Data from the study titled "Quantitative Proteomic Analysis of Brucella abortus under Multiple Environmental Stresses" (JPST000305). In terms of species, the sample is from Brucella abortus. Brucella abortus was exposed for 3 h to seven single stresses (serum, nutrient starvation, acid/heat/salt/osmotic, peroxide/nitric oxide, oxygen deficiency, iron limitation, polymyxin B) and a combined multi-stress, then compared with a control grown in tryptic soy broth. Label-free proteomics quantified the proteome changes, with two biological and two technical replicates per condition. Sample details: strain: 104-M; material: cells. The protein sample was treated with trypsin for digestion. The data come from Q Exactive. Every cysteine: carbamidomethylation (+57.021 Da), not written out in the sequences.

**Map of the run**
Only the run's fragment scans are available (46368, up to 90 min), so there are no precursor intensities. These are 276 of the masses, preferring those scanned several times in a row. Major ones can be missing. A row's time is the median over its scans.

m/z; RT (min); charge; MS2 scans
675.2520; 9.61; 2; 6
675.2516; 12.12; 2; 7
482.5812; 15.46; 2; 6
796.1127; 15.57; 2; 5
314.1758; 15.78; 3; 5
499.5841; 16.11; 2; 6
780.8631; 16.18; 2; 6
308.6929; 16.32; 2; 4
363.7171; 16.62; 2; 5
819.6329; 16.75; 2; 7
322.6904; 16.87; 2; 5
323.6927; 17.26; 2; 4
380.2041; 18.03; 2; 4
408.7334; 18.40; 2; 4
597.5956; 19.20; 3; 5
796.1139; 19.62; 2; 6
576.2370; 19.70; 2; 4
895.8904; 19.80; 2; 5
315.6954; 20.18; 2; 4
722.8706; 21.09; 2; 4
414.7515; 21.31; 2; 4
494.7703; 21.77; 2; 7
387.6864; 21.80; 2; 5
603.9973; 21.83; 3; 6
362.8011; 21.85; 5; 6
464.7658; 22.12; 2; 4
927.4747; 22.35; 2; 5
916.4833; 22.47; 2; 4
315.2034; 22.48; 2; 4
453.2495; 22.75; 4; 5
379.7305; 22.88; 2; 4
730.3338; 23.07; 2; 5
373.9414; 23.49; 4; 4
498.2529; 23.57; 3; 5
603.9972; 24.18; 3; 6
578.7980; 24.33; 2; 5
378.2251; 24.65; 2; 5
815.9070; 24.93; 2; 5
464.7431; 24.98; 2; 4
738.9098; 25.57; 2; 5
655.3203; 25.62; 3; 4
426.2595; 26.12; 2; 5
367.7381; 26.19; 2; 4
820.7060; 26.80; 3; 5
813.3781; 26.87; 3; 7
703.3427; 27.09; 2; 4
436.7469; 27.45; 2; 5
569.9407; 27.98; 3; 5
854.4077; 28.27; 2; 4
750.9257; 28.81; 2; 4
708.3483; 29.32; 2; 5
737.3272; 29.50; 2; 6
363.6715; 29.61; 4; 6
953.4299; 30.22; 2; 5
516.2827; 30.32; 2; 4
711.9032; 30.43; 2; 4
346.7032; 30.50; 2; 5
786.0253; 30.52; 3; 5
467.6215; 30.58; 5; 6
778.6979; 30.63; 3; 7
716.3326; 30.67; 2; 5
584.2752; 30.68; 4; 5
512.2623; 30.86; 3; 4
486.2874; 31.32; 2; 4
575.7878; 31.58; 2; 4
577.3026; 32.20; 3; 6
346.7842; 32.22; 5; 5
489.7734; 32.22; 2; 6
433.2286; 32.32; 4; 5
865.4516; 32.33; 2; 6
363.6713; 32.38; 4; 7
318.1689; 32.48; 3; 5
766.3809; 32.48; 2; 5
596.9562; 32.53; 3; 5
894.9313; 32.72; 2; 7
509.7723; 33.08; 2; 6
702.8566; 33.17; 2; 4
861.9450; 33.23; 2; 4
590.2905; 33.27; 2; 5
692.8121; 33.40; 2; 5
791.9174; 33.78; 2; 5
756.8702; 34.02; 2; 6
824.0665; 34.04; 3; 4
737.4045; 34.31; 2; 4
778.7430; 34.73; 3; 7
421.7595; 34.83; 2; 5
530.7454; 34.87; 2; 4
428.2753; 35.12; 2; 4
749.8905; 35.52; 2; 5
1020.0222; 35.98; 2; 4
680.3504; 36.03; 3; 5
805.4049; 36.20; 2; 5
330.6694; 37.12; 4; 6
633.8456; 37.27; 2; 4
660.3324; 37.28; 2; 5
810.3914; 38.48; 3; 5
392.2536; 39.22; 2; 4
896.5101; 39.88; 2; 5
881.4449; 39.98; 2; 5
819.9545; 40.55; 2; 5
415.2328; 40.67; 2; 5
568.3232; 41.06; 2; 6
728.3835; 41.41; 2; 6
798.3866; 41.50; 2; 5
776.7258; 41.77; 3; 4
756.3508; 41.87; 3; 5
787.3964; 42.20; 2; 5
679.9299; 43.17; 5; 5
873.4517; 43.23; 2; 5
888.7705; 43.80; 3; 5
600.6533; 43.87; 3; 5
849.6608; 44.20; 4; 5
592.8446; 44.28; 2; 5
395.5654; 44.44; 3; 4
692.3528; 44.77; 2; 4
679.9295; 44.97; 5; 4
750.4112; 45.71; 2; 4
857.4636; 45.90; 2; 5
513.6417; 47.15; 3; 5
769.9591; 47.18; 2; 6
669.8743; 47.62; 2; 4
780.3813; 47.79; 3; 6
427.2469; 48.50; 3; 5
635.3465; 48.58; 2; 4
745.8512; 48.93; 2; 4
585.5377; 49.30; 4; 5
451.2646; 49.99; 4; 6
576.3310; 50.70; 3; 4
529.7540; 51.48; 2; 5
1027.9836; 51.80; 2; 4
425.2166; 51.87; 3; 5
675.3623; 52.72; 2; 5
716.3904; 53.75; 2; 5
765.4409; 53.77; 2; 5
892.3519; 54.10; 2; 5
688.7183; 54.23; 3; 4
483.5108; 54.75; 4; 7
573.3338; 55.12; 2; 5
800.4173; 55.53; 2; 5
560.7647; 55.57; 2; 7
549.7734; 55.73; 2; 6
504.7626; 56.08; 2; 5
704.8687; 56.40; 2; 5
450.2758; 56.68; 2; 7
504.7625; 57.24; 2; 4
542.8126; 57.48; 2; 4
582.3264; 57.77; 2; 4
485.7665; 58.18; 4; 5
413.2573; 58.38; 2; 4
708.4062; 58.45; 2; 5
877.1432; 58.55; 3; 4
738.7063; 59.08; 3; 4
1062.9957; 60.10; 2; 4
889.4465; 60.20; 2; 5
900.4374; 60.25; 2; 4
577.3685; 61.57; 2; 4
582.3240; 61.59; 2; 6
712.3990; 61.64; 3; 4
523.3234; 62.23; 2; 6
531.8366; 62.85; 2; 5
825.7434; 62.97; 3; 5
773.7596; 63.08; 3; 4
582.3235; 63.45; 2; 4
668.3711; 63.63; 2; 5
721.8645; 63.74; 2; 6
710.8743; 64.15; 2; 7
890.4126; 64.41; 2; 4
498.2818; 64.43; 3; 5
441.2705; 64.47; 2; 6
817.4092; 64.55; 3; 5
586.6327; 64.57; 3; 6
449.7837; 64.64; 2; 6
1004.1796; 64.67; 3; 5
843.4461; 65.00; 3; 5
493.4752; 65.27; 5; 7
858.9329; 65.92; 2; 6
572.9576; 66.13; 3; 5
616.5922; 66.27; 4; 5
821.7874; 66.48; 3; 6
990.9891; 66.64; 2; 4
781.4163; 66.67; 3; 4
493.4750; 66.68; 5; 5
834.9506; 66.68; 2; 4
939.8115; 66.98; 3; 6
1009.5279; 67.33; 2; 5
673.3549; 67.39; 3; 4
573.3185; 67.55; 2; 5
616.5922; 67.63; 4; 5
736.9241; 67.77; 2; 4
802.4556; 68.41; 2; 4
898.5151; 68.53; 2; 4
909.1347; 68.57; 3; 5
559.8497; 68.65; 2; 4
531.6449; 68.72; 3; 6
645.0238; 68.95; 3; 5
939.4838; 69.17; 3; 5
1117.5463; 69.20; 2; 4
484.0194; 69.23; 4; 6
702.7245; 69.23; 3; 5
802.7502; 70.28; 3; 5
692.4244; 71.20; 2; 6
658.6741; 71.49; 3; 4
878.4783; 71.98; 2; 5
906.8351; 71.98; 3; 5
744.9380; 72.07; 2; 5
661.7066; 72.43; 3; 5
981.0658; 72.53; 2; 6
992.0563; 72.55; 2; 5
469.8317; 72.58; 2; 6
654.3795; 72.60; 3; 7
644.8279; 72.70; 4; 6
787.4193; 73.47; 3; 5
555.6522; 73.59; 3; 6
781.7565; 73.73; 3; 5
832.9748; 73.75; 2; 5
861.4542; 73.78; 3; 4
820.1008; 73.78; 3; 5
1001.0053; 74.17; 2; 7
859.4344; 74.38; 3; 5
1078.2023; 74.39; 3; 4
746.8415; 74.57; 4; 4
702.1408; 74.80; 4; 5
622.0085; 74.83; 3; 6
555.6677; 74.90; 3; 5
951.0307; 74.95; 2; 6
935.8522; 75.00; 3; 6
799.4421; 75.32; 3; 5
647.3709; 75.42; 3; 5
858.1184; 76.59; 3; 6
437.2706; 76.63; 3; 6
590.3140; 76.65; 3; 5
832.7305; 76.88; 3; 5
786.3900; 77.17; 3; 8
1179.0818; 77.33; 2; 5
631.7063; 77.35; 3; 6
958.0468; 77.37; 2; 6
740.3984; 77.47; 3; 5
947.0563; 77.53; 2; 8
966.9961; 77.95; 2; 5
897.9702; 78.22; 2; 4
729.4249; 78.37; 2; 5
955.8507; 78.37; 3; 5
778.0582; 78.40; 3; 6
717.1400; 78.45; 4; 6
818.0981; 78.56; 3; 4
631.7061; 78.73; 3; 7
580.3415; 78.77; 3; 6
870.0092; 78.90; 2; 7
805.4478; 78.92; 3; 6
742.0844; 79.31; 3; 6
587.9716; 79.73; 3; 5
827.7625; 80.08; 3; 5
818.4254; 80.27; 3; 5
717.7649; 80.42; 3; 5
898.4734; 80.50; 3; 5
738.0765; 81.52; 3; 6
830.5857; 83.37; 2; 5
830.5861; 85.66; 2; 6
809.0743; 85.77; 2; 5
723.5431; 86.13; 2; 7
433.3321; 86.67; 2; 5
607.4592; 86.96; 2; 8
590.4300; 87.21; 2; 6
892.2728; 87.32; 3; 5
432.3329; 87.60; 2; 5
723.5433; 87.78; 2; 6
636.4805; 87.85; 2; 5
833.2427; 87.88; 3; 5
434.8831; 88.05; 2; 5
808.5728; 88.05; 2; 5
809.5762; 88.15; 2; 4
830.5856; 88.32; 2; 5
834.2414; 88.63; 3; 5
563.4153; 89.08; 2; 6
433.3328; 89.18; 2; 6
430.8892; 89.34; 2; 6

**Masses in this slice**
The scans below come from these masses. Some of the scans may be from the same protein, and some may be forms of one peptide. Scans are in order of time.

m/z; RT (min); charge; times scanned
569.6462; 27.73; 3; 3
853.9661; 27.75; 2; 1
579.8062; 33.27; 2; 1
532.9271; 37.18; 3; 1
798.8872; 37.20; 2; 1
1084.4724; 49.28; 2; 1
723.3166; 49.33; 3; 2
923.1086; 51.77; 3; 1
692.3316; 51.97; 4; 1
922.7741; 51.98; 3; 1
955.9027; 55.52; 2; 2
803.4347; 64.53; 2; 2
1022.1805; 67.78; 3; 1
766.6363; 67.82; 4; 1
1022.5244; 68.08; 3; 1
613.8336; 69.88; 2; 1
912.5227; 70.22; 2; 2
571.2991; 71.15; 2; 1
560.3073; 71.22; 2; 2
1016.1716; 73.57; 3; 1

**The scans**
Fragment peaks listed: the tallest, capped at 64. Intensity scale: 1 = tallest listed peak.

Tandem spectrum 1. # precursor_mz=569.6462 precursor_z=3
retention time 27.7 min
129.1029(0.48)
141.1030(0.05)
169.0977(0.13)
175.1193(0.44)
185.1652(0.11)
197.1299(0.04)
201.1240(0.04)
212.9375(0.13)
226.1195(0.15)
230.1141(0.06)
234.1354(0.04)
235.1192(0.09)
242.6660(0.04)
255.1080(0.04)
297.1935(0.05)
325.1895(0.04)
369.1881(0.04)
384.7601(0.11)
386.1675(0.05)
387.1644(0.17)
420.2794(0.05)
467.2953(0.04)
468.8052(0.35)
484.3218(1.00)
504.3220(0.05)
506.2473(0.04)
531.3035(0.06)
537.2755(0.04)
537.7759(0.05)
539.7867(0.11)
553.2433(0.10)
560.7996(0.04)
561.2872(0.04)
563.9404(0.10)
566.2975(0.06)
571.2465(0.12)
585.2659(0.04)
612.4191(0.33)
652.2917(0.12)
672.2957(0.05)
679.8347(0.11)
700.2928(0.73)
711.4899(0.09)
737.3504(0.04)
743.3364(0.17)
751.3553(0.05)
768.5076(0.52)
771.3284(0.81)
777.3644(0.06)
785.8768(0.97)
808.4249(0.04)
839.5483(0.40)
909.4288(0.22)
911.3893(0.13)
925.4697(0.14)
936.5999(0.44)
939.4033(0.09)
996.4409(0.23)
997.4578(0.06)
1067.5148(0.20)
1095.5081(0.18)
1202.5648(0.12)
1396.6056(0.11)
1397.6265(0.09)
Proposed peptides: {"DRDPSEAPAGVKPVIR": "99%"}
Source protein: Glutamate--tRNA ligase 2 (gltX2, Q57CZ2)
Fragment ions: {"484.3218": "y4", "771.3284": "b7", "700.2928": "b6", "768.5076": "y7", "175.1193": "y1", "936.5999": "y9", "839.5483": "y8", "468.8052": "y9 2+", "612.4191": "y5", "996.4409": "b10", "1067.5148": "a11", "1095.5081": "b11", "387.1644": "b3", "743.3364": "a7", "226.1195": "PAG internal", "169.0977": "AP internal", "571.2465": "b5", "384.7601": "y7 2+", "553.2433": "b5-H2O", "711.4899": "y6", "531.3035": "y15 3+", "420.2794": "y8 2+", "504.3220": "y10 2+", "386.1675": "b7 2+", "672.2957": "a6", "141.1030": "AP-CO internal", "467.2953": "y4-NH3", "369.1881": "RDP internal", "325.1895": "PAGV internal", "242.6660": "y4 2+", "255.1080": "b2-NH3", "197.1299": "PV internal"}
Probably mixed in: HPDRPHCLEYIDR (3+), giving b2 235.1192, b4 506.2473, y4 566.2975, y6 808.4249, y9 1202.5648

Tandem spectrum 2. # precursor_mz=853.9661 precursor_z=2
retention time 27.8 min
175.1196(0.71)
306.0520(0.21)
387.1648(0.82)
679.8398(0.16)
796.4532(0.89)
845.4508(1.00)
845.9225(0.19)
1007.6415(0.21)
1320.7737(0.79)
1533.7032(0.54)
Proposed peptides: {"DRDPSEAPAGVKPVIR": "90%"}
Source protein: Glutamate--tRNA ligase 2 (gltX2, Q57CZ2)
Fragment ions: {"845.4508": "precursor-NH3 2+", "796.4532": "y15 2+", "387.1648": "b3", "1320.7737": "y13", "175.1196": "y1", "1007.6415": "y10"}

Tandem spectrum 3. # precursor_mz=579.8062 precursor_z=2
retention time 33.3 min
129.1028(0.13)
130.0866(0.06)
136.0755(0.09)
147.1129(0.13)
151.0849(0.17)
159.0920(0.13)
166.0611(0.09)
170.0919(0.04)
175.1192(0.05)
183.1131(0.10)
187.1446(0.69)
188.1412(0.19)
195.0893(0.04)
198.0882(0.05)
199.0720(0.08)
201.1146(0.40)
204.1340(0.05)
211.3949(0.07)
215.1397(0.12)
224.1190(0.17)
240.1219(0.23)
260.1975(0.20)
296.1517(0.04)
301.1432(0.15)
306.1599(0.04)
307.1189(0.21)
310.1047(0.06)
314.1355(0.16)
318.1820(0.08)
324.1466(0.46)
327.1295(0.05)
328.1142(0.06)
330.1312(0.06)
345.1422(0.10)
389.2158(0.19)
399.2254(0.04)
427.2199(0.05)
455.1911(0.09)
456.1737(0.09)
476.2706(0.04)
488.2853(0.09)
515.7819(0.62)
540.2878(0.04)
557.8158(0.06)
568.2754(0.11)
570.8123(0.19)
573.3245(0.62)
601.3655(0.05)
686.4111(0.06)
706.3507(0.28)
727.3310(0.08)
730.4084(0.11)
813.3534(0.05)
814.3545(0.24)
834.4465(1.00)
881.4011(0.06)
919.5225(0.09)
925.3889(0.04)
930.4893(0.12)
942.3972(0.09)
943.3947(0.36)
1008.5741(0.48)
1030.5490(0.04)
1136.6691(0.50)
Proposed peptides: {"EVAEELVANGK": "90%"}
Source protein: Glutamate--tRNA ligase 2 (gltX2, Q57CZ2)
Fragment ions: {"389.2158": "y4", "129.1028": "y1-H2O", "147.1129": "y1", "930.4893": "y9", "730.4084": "y7", "488.2853": "y5", "318.1820": "y3", "130.0866": "y1-NH3", "601.3655": "y6", "204.1340": "y2"}
Probably mixed in: QSEQIPTDLK (2+), giving y2 260.1975, b3 345.1422, y4 476.2706, y5 573.3245, y6 686.4111, y9 1030.5490

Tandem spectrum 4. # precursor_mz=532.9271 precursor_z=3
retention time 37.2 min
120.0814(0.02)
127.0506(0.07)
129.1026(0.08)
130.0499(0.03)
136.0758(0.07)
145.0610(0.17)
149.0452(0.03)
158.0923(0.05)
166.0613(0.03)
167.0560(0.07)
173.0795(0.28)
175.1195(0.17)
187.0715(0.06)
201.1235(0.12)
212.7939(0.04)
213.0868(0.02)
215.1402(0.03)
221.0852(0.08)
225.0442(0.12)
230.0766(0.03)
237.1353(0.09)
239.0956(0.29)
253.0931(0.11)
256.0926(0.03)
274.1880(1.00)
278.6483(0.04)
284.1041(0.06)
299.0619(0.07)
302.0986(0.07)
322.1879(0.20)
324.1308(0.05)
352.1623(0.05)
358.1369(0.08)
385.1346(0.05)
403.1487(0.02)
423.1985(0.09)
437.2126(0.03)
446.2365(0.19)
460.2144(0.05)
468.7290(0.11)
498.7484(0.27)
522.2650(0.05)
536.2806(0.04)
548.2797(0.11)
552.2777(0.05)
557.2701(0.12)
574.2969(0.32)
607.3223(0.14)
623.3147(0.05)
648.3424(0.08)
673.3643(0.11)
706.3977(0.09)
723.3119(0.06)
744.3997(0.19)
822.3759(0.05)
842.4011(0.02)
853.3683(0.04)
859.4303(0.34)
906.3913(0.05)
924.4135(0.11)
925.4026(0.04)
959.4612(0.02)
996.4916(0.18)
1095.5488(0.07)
Proposed peptides: {"DGETVVHDAVQGDVR": "99%"}
Source protein: Glutamate--tRNA ligase 2 (gltX2, Q57CZ2)
Fragment ions: {"274.1880": "y2", "859.4303": "y8", "574.2969": "y5", "498.7484": "y9 2+", "744.3997": "y7", "446.2365": "y4", "996.4916": "y9", "175.1195": "y1", "145.0610": "a2", "557.2701": "y5-NH3", "201.1235": "TV internal", "673.3643": "y6", "924.4135": "b9", "253.0931": "HD internal", "548.2797": "y10 2+", "237.1353": "VH internal", "423.1985": "VHDA internal", "648.3424": "y12 2+", "302.0986": "b3", "1095.5488": "y10", "187.0715": "GE internal", "324.1308": "HDA internal", "906.3913": "b9-H2O", "352.1623": "VHD internal", "385.1346": "b4-H2O", "158.0923": "y1-NH3", "853.3683": "b8", "278.6483": "y5-H2O 2+", "842.4011": "y8-NH3", "403.1487": "b4"}
Probably mixed in: NDQVAVDFR (2+), giving b2 230.0766, y2 322.1879, b3 358.1369, y3 437.2126, y4 536.2806, y5 607.3223

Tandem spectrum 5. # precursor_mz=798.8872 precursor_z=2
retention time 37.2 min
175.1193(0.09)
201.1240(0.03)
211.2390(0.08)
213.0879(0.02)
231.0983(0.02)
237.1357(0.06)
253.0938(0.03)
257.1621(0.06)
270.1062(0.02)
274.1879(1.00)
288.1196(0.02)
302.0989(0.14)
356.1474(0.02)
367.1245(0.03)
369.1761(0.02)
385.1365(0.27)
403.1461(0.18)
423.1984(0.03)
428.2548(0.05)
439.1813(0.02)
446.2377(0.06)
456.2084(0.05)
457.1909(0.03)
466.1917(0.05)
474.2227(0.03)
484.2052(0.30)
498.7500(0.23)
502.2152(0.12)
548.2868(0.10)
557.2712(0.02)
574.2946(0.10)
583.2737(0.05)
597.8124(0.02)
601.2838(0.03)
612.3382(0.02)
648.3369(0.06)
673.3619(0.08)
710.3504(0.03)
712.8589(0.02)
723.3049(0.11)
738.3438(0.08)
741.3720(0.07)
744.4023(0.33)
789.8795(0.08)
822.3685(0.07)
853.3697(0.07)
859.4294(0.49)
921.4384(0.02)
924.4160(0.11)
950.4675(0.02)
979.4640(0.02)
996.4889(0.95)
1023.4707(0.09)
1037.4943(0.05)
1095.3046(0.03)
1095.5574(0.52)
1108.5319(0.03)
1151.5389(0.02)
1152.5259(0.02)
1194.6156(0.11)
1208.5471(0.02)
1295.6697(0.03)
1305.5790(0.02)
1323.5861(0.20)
Same neutral mass as scan 4, in a different charge state and at about the same time. Shared peaks include that scan's y6, y7, y8, y9, y9 2+, y10, y10 2+ and y12 2+.
Proposed peptides: {"DGETVVHDAVQGDVR": "99%"}
Source protein: Glutamate--tRNA ligase 2 (gltX2, Q57CZ2)
Fragment ions: {"274.1879": "y2", "996.4889": "y9", "1095.5574": "y10", "859.4294": "y8", "744.4023": "y7", "484.2052": "b5-H2O", "385.1365": "b4-H2O", "498.7500": "y9 2+", "1323.5861": "b13", "403.1461": "b4", "302.0989": "b3", "502.2152": "b5", "924.4160": "b9", "1194.6156": "y11", "574.2946": "y5", "548.2868": "y10 2+", "1023.4707": "b10", "175.1193": "y1", "738.3438": "b7", "789.8795": "precursor-H2O 2+", "673.3619": "y6", "741.3720": "y14 2+", "853.3697": "b8", "257.1621": "y2-NH3", "648.3369": "y12 2+", "237.1357": "VH internal", "446.2377": "y4", "583.2737": "b6-H2O", "601.2838": "b6", "710.3504": "a7", "423.1984": "VHDA internal", "474.2227": "a5", "201.1240": "TV internal", "253.0938": "HD internal", "1295.6697": "y12", "231.0983": "ET internal", "597.8124": "y11 2+", "213.0879": "ET-H2O internal", "1151.5389": "b11", "1208.5471": "b12", "712.8589": "y13 2+", "979.4640": "y9-NH3", "1305.5790": "b13-H2O", "288.1196": "GET internal", "557.2712": "y5-NH3"}

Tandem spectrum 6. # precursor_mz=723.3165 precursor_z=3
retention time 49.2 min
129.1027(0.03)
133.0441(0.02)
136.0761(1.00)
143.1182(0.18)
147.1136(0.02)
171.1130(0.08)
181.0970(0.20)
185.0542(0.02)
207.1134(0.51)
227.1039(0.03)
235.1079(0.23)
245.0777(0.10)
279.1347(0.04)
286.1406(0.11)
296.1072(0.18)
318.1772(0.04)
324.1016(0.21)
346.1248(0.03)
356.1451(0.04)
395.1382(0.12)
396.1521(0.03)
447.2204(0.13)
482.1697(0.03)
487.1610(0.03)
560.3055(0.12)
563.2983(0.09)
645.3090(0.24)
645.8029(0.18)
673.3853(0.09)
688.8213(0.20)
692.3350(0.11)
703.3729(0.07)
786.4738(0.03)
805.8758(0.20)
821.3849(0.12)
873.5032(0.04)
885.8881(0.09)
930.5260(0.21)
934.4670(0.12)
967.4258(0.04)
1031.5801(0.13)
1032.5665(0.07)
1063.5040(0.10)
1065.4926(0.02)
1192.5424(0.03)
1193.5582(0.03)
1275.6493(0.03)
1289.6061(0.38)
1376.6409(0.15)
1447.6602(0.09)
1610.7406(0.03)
Proposed peptides: {"AYYCYASPEELEEMREK": "99%"}
Source protein: Glutamate--tRNA ligase 2 (gltX2, Q57CZ2)
Fragment ions: {"136.0761": "Y immonium", "207.1134": "a2", "1289.6061": "y10", "645.3090": "y10 2+", "235.1079": "b2", "324.1016": "YC internal", "688.8213": "y11 2+", "805.8758": "y13 2+", "296.1072": "YC-CO internal", "1376.6409": "y11", "395.1382": "CYA internal", "821.3849": "y6", "934.4670": "y7", "692.3350": "y5", "1063.5040": "y8", "1447.6602": "y12", "885.8881": "y14 2+", "563.2983": "y4", "356.1451": "PEE internal", "967.4258": "y15 2+", "1610.7406": "y13", "227.1039": "PE internal", "482.1697": "CYAS internal", "129.1027": "y1-H2O", "1192.5424": "y9", "147.1136": "y1", "133.0441": "C(cam) immonium"}

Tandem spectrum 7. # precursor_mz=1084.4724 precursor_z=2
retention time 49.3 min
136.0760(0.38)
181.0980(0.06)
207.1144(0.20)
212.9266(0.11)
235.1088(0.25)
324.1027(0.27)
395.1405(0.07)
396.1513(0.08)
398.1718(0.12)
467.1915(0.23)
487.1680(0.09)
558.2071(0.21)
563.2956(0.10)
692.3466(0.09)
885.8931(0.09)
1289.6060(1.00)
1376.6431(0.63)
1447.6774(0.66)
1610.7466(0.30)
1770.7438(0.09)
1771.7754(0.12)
Same neutral mass as scan 6, at another charge and at about the same time. Shared peaks include scan 6's b2, y4, y5, y10, y11, y12, y13 and y14 2+.
Proposed peptides: {"AYYCYASPEELEEMREK": "99%"}
Source protein: Glutamate--tRNA ligase 2 (gltX2, Q57CZ2)
Fragment ions: {"1289.6060": "y10", "1447.6774": "y12", "1376.6431": "y11", "136.0760": "Y immonium", "1610.7466": "y13", "324.1027": "YC internal", "235.1088": "b2", "558.2071": "b4", "207.1144": "a2", "398.1718": "b3", "563.2956": "y4", "487.1680": "YYC internal", "885.8931": "y14 2+", "692.3466": "y5", "395.1405": "CYA internal"}

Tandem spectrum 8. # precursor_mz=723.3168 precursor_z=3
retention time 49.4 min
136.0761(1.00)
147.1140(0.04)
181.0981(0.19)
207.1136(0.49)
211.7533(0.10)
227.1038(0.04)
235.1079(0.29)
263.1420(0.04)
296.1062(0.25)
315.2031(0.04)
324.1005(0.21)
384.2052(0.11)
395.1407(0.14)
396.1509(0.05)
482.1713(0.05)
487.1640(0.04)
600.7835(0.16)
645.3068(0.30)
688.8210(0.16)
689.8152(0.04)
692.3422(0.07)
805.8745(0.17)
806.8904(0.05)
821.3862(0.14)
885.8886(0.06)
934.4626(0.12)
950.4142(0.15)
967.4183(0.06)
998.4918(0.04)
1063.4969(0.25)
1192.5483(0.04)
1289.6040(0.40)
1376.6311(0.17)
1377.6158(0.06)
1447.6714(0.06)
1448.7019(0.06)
Same precursor as scan 6 and at about the same time. The peaks in common include that scan's y10, y10 2+, y11, y11 2+, y12, y13 2+, y14 2+ and y15 2+.
Proposed peptides: {"AYYCYASPEELEEMREK": "99%"}
Source protein: Glutamate--tRNA ligase 2 (gltX2, Q57CZ2)
Fragment ions: {"136.0761": "Y immonium", "207.1136": "a2", "1289.6040": "y10", "645.3068": "y10 2+", "235.1079": "b2", "296.1062": "YC-CO internal", "1063.4969": "y8", "324.1005": "YC internal", "1376.6311": "y11", "805.8745": "y13 2+", "688.8210": "y11 2+", "395.1407": "CYA internal", "821.3862": "y6", "934.4626": "y7", "692.3422": "y5", "1447.6714": "y12", "967.4183": "y15 2+", "885.8886": "y14 2+", "482.1713": "CYAS internal", "1192.5483": "y9", "487.1640": "YYC internal", "227.1038": "PE internal", "147.1140": "y1"}

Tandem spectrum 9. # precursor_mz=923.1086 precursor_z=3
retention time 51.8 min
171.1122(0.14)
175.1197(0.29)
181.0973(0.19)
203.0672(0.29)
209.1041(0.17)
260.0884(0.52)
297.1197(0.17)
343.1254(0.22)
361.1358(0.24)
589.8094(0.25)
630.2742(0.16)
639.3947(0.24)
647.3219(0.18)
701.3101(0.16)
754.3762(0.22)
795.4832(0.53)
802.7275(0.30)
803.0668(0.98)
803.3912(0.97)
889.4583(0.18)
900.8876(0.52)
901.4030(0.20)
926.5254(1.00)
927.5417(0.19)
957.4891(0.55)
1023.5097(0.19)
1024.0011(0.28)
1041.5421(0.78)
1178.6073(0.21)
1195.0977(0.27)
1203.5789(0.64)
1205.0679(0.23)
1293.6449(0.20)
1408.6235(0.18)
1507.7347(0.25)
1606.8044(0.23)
Proposed peptides: {"SDGTPTYMHAVVVDDHDMGVTHIIR via the M+1 peak": "99%"}
Source protein: Glutamate--tRNA ligase 2 (gltX2, Q57CZ2)
Fragment ions: {"926.5254": "y8", "1041.5421": "y9", "1203.5789": "y21 2+", "957.4891": "y17 2+", "795.4832": "y7", "260.0884": "b3", "175.1197": "y1", "203.0672": "b2", "1507.7347": "y13", "589.8094": "y10 2+", "639.3947": "y5", "361.1358": "b4", "1606.8044": "y14", "754.3762": "y13 2+", "343.1254": "b4-H2O", "1178.6073": "y10", "1293.6449": "y11", "647.3219": "y11 2+", "209.1041": "HA internal", "701.3101": "PTYMHA internal", "630.2742": "PTYMH internal", "171.1122": "AV internal"}

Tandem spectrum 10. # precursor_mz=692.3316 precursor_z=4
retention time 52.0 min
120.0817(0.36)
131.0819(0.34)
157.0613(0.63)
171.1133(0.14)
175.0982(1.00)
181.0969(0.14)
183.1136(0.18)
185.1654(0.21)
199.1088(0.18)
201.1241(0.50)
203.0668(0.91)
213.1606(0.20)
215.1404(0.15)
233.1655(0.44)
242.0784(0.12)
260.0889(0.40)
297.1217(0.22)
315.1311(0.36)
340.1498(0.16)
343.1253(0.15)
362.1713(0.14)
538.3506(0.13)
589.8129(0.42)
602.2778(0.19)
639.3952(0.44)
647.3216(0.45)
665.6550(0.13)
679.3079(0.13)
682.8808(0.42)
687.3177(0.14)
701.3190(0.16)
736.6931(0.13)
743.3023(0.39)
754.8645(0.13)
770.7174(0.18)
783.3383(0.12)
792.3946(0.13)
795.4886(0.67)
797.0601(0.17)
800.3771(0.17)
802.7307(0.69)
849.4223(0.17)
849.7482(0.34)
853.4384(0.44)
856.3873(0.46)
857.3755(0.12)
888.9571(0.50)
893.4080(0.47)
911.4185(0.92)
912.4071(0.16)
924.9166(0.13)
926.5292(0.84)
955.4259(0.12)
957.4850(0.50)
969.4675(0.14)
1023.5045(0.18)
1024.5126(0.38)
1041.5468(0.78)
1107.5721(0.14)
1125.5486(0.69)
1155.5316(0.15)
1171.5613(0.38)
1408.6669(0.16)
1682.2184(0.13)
Proposed peptides: {"SDGTPTYMHAVVVDDHDMGVTHIIR": "99%"}
Source protein: Glutamate--tRNA ligase 2 (gltX2, Q57CZ2)
Fragment ions: {"203.0668": "b2", "926.5292": "y8", "1041.5468": "y9", "802.7307": "y21 3+", "795.4886": "y7", "888.9571": "y16 2+", "957.4850": "y17 2+", "647.3216": "y11 2+", "853.4384": "y15 2+", "639.3952": "y5", "589.8129": "y10 2+", "260.0889": "b3", "1024.5126": "y9-NH3", "1408.6669": "y12", "343.1253": "b4-H2O", "362.1713": "PTY internal", "736.6931": "y19 3+", "538.3506": "y4", "242.0784": "b3-H2O"}

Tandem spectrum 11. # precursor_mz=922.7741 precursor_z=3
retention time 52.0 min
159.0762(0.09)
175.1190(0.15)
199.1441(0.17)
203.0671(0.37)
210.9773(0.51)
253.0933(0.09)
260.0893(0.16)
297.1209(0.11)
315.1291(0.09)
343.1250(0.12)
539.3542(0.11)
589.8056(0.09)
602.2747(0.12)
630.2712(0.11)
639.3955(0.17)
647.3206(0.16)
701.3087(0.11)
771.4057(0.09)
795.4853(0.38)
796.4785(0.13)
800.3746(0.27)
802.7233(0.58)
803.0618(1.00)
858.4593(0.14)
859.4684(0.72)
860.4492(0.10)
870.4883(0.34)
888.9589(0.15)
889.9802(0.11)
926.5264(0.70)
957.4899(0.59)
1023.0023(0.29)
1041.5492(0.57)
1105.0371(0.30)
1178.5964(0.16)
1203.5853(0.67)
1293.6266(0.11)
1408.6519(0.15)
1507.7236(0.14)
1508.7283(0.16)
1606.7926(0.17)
Same neutral mass as scan 10, in a different charge state and at about the same time. Recurring here: that scan's y7, y8, y9, y10 2+, y11 2+, y12, y16 2+ and y17 2+.
Proposed peptides: {"SDGTPTYMHAVVVDDHDMGVTHIIR": "99%"}
Source protein: Glutamate--tRNA ligase 2 (gltX2, Q57CZ2)
Fragment ions: {"926.5264": "y8", "1203.5853": "y21 2+", "957.4899": "y17 2+", "1041.5492": "y9", "795.4853": "y7", "203.0671": "b2", "1023.0023": "y18 2+", "639.3955": "y5", "199.1441": "VV internal", "1606.7926": "y14", "1508.7283": "y13 iso1", "647.3206": "y11 2+", "1178.5964": "y10", "260.0893": "b3", "888.9589": "y16 2+", "1408.6519": "y12", "175.1190": "y1", "1507.7236": "y13", "343.1250": "b4-H2O", "701.3087": "PTYMHA internal", "1293.6266": "y11", "630.2712": "PTYMH internal", "589.8056": "y10 2+", "159.0762": "GT internal", "253.0933": "DH internal"}

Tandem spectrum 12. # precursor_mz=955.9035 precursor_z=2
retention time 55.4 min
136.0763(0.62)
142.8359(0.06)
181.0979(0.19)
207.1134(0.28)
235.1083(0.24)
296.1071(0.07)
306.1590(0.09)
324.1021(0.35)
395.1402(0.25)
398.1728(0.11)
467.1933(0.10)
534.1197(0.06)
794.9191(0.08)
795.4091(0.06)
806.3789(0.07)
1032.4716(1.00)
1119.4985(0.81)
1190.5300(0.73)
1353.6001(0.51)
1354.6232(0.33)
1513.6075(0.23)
Compared with scan 6, this peptide measures about 257.14 Da lighter. The peaks in common include scan 6's b2. Shifted by that mass: scan 6's y4 to 306.1590 (y2 here), y8 to 806.3789 (y6 here), y10 to 1032.4716 (y8 here), y11 to 1119.4985 (y9 here), y12 to 1190.5300 (y10 here).
Proposed peptides: {"AYYCYASPEELEEMR": "99%"}
Source protein: Glutamate--tRNA ligase 2 (gltX2, Q57CZ2)
Fragment ions: {"1032.4716": "y8", "1119.4985": "y9", "1190.5300": "y10", "136.0763": "Y immonium", "1353.6001": "y11", "324.1021": "YC internal", "207.1134": "a2", "395.1402": "CYA internal", "235.1083": "b2", "1513.6075": "y12", "398.1728": "b3", "306.1590": "y2", "296.1071": "YC-CO internal", "806.3789": "y6"}

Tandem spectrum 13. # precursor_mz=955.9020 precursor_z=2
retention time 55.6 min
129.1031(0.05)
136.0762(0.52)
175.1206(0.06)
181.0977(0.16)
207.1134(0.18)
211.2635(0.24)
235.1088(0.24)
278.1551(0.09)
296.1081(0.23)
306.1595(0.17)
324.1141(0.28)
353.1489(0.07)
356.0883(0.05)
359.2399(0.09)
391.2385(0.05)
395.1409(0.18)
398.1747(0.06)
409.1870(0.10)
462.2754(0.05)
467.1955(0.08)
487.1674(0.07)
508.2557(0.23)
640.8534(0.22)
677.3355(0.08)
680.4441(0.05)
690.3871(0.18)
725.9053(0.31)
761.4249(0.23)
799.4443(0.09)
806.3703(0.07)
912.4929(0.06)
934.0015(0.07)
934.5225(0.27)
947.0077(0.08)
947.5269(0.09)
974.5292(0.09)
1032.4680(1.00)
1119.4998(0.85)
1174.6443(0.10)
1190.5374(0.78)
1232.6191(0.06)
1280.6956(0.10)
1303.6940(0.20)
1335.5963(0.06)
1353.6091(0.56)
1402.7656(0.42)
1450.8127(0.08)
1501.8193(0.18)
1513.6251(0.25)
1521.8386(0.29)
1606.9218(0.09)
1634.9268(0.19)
The same precursor as scan 12 and at about the same time. The peaks in common include scan 12's b3, y2, y6, y8, y9, y10, y11 and y12.
Proposed peptides: {"AYYCYASPEELEEMR": "99%"}
Source protein: Glutamate--tRNA ligase 2 (gltX2, Q57CZ2)
Fragment ions: {"1032.4680": "y8", "1119.4998": "y9", "1190.5374": "y10", "1353.6091": "y11", "136.0762": "Y immonium", "1513.6251": "y12", "235.1088": "b2", "395.1409": "CYA internal", "207.1134": "a2", "306.1595": "y2", "677.3355": "y5", "487.1674": "YYC internal", "806.3703": "y6", "1335.5963": "y11-H2O", "175.1206": "y1", "398.1747": "b3"}
Probably mixed in: TPLVLRPGSTEEVAAIMK (2+), giving y2 278.1551, y3 391.2385, y4 462.2754, b6 680.4441, y7 761.4249, y12 1232.6191, b15 1521.8386

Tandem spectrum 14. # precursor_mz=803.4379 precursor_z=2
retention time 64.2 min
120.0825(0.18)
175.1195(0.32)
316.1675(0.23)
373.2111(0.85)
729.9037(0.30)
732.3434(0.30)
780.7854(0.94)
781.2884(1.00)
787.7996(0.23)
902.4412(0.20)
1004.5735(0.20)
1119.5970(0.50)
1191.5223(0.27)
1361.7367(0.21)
Proposed peptides: {"FPNKDLDDFIILR": "90%"}
Source protein: Glutamate--tRNA ligase 2 (gltX2, Q57CZ2)
Fragment ions: {"1119.5970": "y9", "175.1195": "y1", "729.9037": "y12 2+", "1361.7367": "y11", "1004.5735": "y8", "120.0825": "F immonium"}

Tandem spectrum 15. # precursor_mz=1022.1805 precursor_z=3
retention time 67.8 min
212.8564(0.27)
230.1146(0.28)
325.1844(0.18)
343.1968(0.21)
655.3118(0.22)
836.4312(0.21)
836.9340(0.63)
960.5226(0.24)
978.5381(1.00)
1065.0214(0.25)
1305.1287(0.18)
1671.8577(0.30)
Proposed peptides: {"QTIIYNAMGWDVPQMSHIPLIHGADGAK via the M+1 peak": "60%"}
Source protein: Glutamate--tRNA ligase 2 (gltX2, Q57CZ2), if the peptide is right
Fragment ions: {"978.5381": "y10", "836.9340": "y16 2+ iso1", "1671.8577": "y16", "230.1146": "b2", "1065.0214": "y20 2+", "960.5226": "y10-H2O", "655.3118": "y7", "343.1968": "b3", "836.4312": "y16 2+", "325.1844": "b3-H2O"}

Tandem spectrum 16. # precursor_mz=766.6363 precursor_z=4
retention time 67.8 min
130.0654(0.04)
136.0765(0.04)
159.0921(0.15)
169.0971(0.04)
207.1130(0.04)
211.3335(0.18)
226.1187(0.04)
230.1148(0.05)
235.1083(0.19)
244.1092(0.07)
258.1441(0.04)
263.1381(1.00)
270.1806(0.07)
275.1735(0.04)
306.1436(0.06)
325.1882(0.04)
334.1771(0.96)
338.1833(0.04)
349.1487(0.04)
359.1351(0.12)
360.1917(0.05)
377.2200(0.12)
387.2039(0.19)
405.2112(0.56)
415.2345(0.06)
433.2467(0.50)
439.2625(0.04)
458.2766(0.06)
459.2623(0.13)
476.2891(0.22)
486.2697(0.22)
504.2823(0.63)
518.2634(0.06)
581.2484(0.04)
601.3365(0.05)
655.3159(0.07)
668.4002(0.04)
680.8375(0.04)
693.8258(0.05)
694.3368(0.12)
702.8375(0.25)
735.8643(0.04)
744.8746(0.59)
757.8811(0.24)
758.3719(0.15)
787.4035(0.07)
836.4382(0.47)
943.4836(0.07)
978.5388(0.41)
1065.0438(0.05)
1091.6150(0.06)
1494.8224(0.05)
Proposed peptides: {"QTIIYNAMGWDVPQMSHIPLIHGADGAK": "90%"}
Source protein: Glutamate--tRNA ligase 2 (gltX2, Q57CZ2)
Fragment ions: {"836.4382": "y16 2+", "978.5388": "y10", "159.0921": "W immonium", "943.4836": "y18 2+", "787.4035": "b7-NH3", "655.3159": "y7", "518.2634": "y6", "1091.6150": "y11", "230.1148": "b2", "1065.0438": "y20 2+", "601.3365": "b5-H2O", "439.2625": "b4-NH3", "325.1882": "b3-H2O", "258.1441": "y3-NH3", "275.1735": "y3", "136.0765": "Y immonium"}

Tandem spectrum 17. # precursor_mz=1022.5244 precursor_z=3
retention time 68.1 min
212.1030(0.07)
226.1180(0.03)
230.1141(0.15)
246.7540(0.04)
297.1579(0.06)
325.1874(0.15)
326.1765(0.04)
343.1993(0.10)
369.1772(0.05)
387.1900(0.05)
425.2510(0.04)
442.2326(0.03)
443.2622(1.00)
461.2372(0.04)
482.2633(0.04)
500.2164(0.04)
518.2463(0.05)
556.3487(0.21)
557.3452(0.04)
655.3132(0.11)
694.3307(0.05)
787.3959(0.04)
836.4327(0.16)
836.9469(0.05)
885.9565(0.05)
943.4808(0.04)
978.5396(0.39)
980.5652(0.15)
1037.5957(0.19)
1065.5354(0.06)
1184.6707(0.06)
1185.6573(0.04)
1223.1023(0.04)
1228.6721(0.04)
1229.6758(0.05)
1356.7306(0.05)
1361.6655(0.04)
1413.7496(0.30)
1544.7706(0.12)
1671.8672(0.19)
Proposed peptides: {"QTIIYNAMGWDVPQMSHIPLIHGADGAK via the M+2 peak": "85%"}
Source protein: Glutamate--tRNA ligase 2 (gltX2, Q57CZ2)
Fragment ions: {"978.5396": "y10", "1671.8672": "y16", "836.4327": "y16 2+", "230.1141": "b2", "325.1874": "b3-H2O", "655.3132": "y7", "343.1993": "b3", "212.1030": "b2-H2O", "885.9565": "y17 2+", "1229.6758": "y12 iso1", "694.3307": "PQMSHI internal", "787.3959": "b7-NH3", "1223.1023": "y23 2+", "461.2372": "y5", "1228.6721": "y12", "943.4808": "y18 2+", "326.1765": "b3-NH3"}

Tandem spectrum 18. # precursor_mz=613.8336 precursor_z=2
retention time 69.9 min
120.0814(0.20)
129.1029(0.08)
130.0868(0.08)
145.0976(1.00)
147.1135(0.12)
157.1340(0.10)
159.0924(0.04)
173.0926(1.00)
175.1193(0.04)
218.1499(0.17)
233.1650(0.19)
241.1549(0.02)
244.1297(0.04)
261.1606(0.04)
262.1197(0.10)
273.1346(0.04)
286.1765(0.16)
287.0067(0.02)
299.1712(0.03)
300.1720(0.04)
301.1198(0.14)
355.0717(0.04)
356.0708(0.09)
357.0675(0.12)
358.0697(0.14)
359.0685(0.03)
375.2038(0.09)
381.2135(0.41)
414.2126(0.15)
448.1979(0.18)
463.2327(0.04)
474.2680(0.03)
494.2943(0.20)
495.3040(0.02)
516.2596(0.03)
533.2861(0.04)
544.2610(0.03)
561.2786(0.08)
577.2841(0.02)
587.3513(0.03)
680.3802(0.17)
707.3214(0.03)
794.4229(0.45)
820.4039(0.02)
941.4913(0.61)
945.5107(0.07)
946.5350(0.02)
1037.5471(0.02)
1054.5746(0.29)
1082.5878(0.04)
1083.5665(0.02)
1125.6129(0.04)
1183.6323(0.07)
Proposed peptides: {"TALFNWLYAK": "99%"}
Source protein: Glutamate--tRNA ligase 2 (gltX2, Q57CZ2)
Fragment ions: {"145.0976": "a2", "173.0926": "b2", "941.4913": "y7", "794.4229": "y6", "381.2135": "y3", "1054.5746": "y8", "120.0814": "F immonium", "494.2943": "y4", "233.1650": "LF-CO internal", "448.1979": "FNW internal", "680.3802": "y5", "218.1499": "y2", "286.1765": "b3", "414.2126": "NWL internal", "147.1135": "y1", "262.1197": "FN internal", "375.2038": "LFN internal", "129.1029": "y1-H2O", "130.0868": "y1-NH3", "300.1720": "WL internal", "1125.6129": "y9", "159.0924": "W immonium", "261.1606": "LF internal", "463.2327": "WLY internal", "1037.5471": "y8-NH3"}

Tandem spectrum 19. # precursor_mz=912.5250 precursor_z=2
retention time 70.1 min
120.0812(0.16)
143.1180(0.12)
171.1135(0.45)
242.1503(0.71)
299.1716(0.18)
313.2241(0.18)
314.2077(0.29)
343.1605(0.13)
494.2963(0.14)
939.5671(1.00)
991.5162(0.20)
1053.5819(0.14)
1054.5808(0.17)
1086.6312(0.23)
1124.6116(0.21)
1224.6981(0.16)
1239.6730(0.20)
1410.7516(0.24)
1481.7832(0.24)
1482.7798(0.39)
Proposed peptides: unassigned

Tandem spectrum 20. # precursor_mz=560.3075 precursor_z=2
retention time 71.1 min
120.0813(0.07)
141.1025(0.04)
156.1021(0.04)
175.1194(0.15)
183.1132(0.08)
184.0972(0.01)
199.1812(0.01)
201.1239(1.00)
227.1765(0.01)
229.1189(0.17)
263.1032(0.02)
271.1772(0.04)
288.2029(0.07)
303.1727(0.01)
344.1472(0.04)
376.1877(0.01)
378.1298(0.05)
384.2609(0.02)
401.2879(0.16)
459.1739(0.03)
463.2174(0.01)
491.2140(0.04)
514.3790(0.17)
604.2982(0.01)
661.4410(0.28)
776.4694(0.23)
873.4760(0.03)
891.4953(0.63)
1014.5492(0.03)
Proposed peptides: {"DLDDFIILR": "99%"}
Source protein: Glutamate--tRNA ligase 2 (gltX2, Q57CZ2)
Fragment ions: {"201.1239": "a2", "891.4953": "y7", "661.4410": "y5", "776.4694": "y6", "229.1189": "b2", "401.2879": "y3", "175.1194": "y1", "288.2029": "y2", "120.0813": "F immonium", "378.1298": "DDF internal", "491.2140": "LDDF internal", "271.1772": "y2-NH3", "344.1472": "b3", "459.1739": "b4", "384.2609": "y3-NH3", "263.1032": "DF internal", "227.1765": "II internal", "199.1812": "II-CO internal", "376.1877": "DFI internal"}

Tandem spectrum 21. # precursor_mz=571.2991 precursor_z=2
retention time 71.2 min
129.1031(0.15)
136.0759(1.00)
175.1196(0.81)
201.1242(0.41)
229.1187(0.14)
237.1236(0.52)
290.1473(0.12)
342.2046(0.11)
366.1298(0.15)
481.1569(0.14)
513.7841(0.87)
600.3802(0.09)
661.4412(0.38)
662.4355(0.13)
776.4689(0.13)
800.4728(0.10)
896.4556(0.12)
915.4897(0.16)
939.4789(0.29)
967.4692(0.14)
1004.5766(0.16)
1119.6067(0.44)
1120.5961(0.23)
Against scan 20, this peptide measures about 21.98 Da heavier. Recurring here: that scan's b2, y1, y5 and y6. Moved by the same mass: that scan's b3 to 366.1298, b4 to 481.1569.
Proposed peptides: {"DLDDFIILR, carrying a sodium ion in place of a proton (+21.982 Da) at an undetermined site": "90%"}
Source protein: Glutamate--tRNA ligase 2 (gltX2, Q57CZ2)
Fragment ions: {"513.7841": "y8 2+", "175.1196": "y1", "201.1242": "a2", "661.4412": "y5", "939.4789": "a8", "366.1298": "b3", "229.1187": "b2", "967.4692": "b8", "481.1569": "b4", "776.4689": "y6", "896.4556": "y7-NH3"}

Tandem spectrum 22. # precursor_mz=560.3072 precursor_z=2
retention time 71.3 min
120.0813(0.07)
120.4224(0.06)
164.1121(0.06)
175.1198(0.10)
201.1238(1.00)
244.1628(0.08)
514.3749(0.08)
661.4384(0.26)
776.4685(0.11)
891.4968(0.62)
Same precursor as scan 20 and at about the same time. Shared peaks include that scan's y1, y5, y6 and y7.
Proposed peptides: {"DLDDFIILR": "99%"}
Source protein: Glutamate--tRNA ligase 2 (gltX2, Q57CZ2)
Fragment ions: {"201.1238": "a2", "891.4968": "y7", "661.4384": "y5", "776.4685": "y6", "175.1198": "y1", "514.3749": "y4", "120.0813": "F immonium"}

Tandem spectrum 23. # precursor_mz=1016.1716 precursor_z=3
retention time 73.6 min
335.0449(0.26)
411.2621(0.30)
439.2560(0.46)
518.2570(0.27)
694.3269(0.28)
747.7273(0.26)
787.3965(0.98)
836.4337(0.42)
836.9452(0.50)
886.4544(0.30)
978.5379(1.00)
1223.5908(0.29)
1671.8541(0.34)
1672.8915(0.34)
Against scan 16, this peptide measures about 17.02 Da lighter. Shared peaks include scan 16's y6, y10 and y16 2+.
Proposed peptides: {"(pyro)-QTIIYNAMGWDVPQMSHIPLIHGADGAK": "60%"}
Source protein: Glutamate--tRNA ligase 2 (gltX2, Q57CZ2), if the peptide is right
Fragment ions: {"978.5379": "y10", "787.3965": "b7", "439.2560": "b4", "836.4337": "y16 2+", "1671.8541": "y16", "411.2621": "a4", "518.2570": "y6"}

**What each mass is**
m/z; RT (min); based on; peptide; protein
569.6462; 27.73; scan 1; DRDPSEAPAGVKPVIR; gltX2
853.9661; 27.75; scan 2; DRDPSEAPAGVKPVIR; gltX2
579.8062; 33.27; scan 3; EVAEELVANGK; gltX2
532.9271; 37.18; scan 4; DGETVVHDAVQGDVR; gltX2
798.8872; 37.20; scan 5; DGETVVHDAVQGDVR; gltX2
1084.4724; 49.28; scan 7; AYYCYASPEELEEMREK; gltX2
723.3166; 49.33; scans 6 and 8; AYYCYASPEELEEMREK; gltX2
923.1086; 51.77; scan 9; SDGTPTYMHAVVVDDHDMGVTHIIR via the M+1 peak; gltX2
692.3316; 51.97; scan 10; SDGTPTYMHAVVVDDHDMGVTHIIR; gltX2
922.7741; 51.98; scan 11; SDGTPTYMHAVVVDDHDMGVTHIIR; gltX2
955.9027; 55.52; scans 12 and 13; AYYCYASPEELEEMR; gltX2
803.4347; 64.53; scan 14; FPNKDLDDFIILR; gltX2
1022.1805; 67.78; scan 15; QTIIYNAMGWDVPQMSHIPLIHGADGAK via the M+1 peak (uncertain); gltX2, if the peptide is right
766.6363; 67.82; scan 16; QTIIYNAMGWDVPQMSHIPLIHGADGAK; gltX2
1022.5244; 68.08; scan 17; QTIIYNAMGWDVPQMSHIPLIHGADGAK via the M+2 peak; gltX2
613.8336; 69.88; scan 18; TALFNWLYAK; gltX2
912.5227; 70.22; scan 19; unassigned; -
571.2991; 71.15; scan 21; DLDDFIILR with a sodium ion in place of a proton (+21.982 Da) (unlocalised); gltX2
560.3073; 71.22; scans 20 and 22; DLDDFIILR; gltX2
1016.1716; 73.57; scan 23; (pyro)-QTIIYNAMGWDVPQMSHIPLIHGADGAK (uncertain); gltX2, if the peptide is right

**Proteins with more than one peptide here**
- Scans 1, 2, 3, 4, 5, 6, 7, 8, 9, 10, 11, 12, 13, 14, 16, 17, 18, 20, 21 and 22: 10 peptides of Glutamate--tRNA ligase 2 (gltX2, Q57CZ2). These scans cover residues 24-33, 86-113, 129-144, 150-202 and 213-240 of its 473 residues. Scans 15 and 23 may belong here too.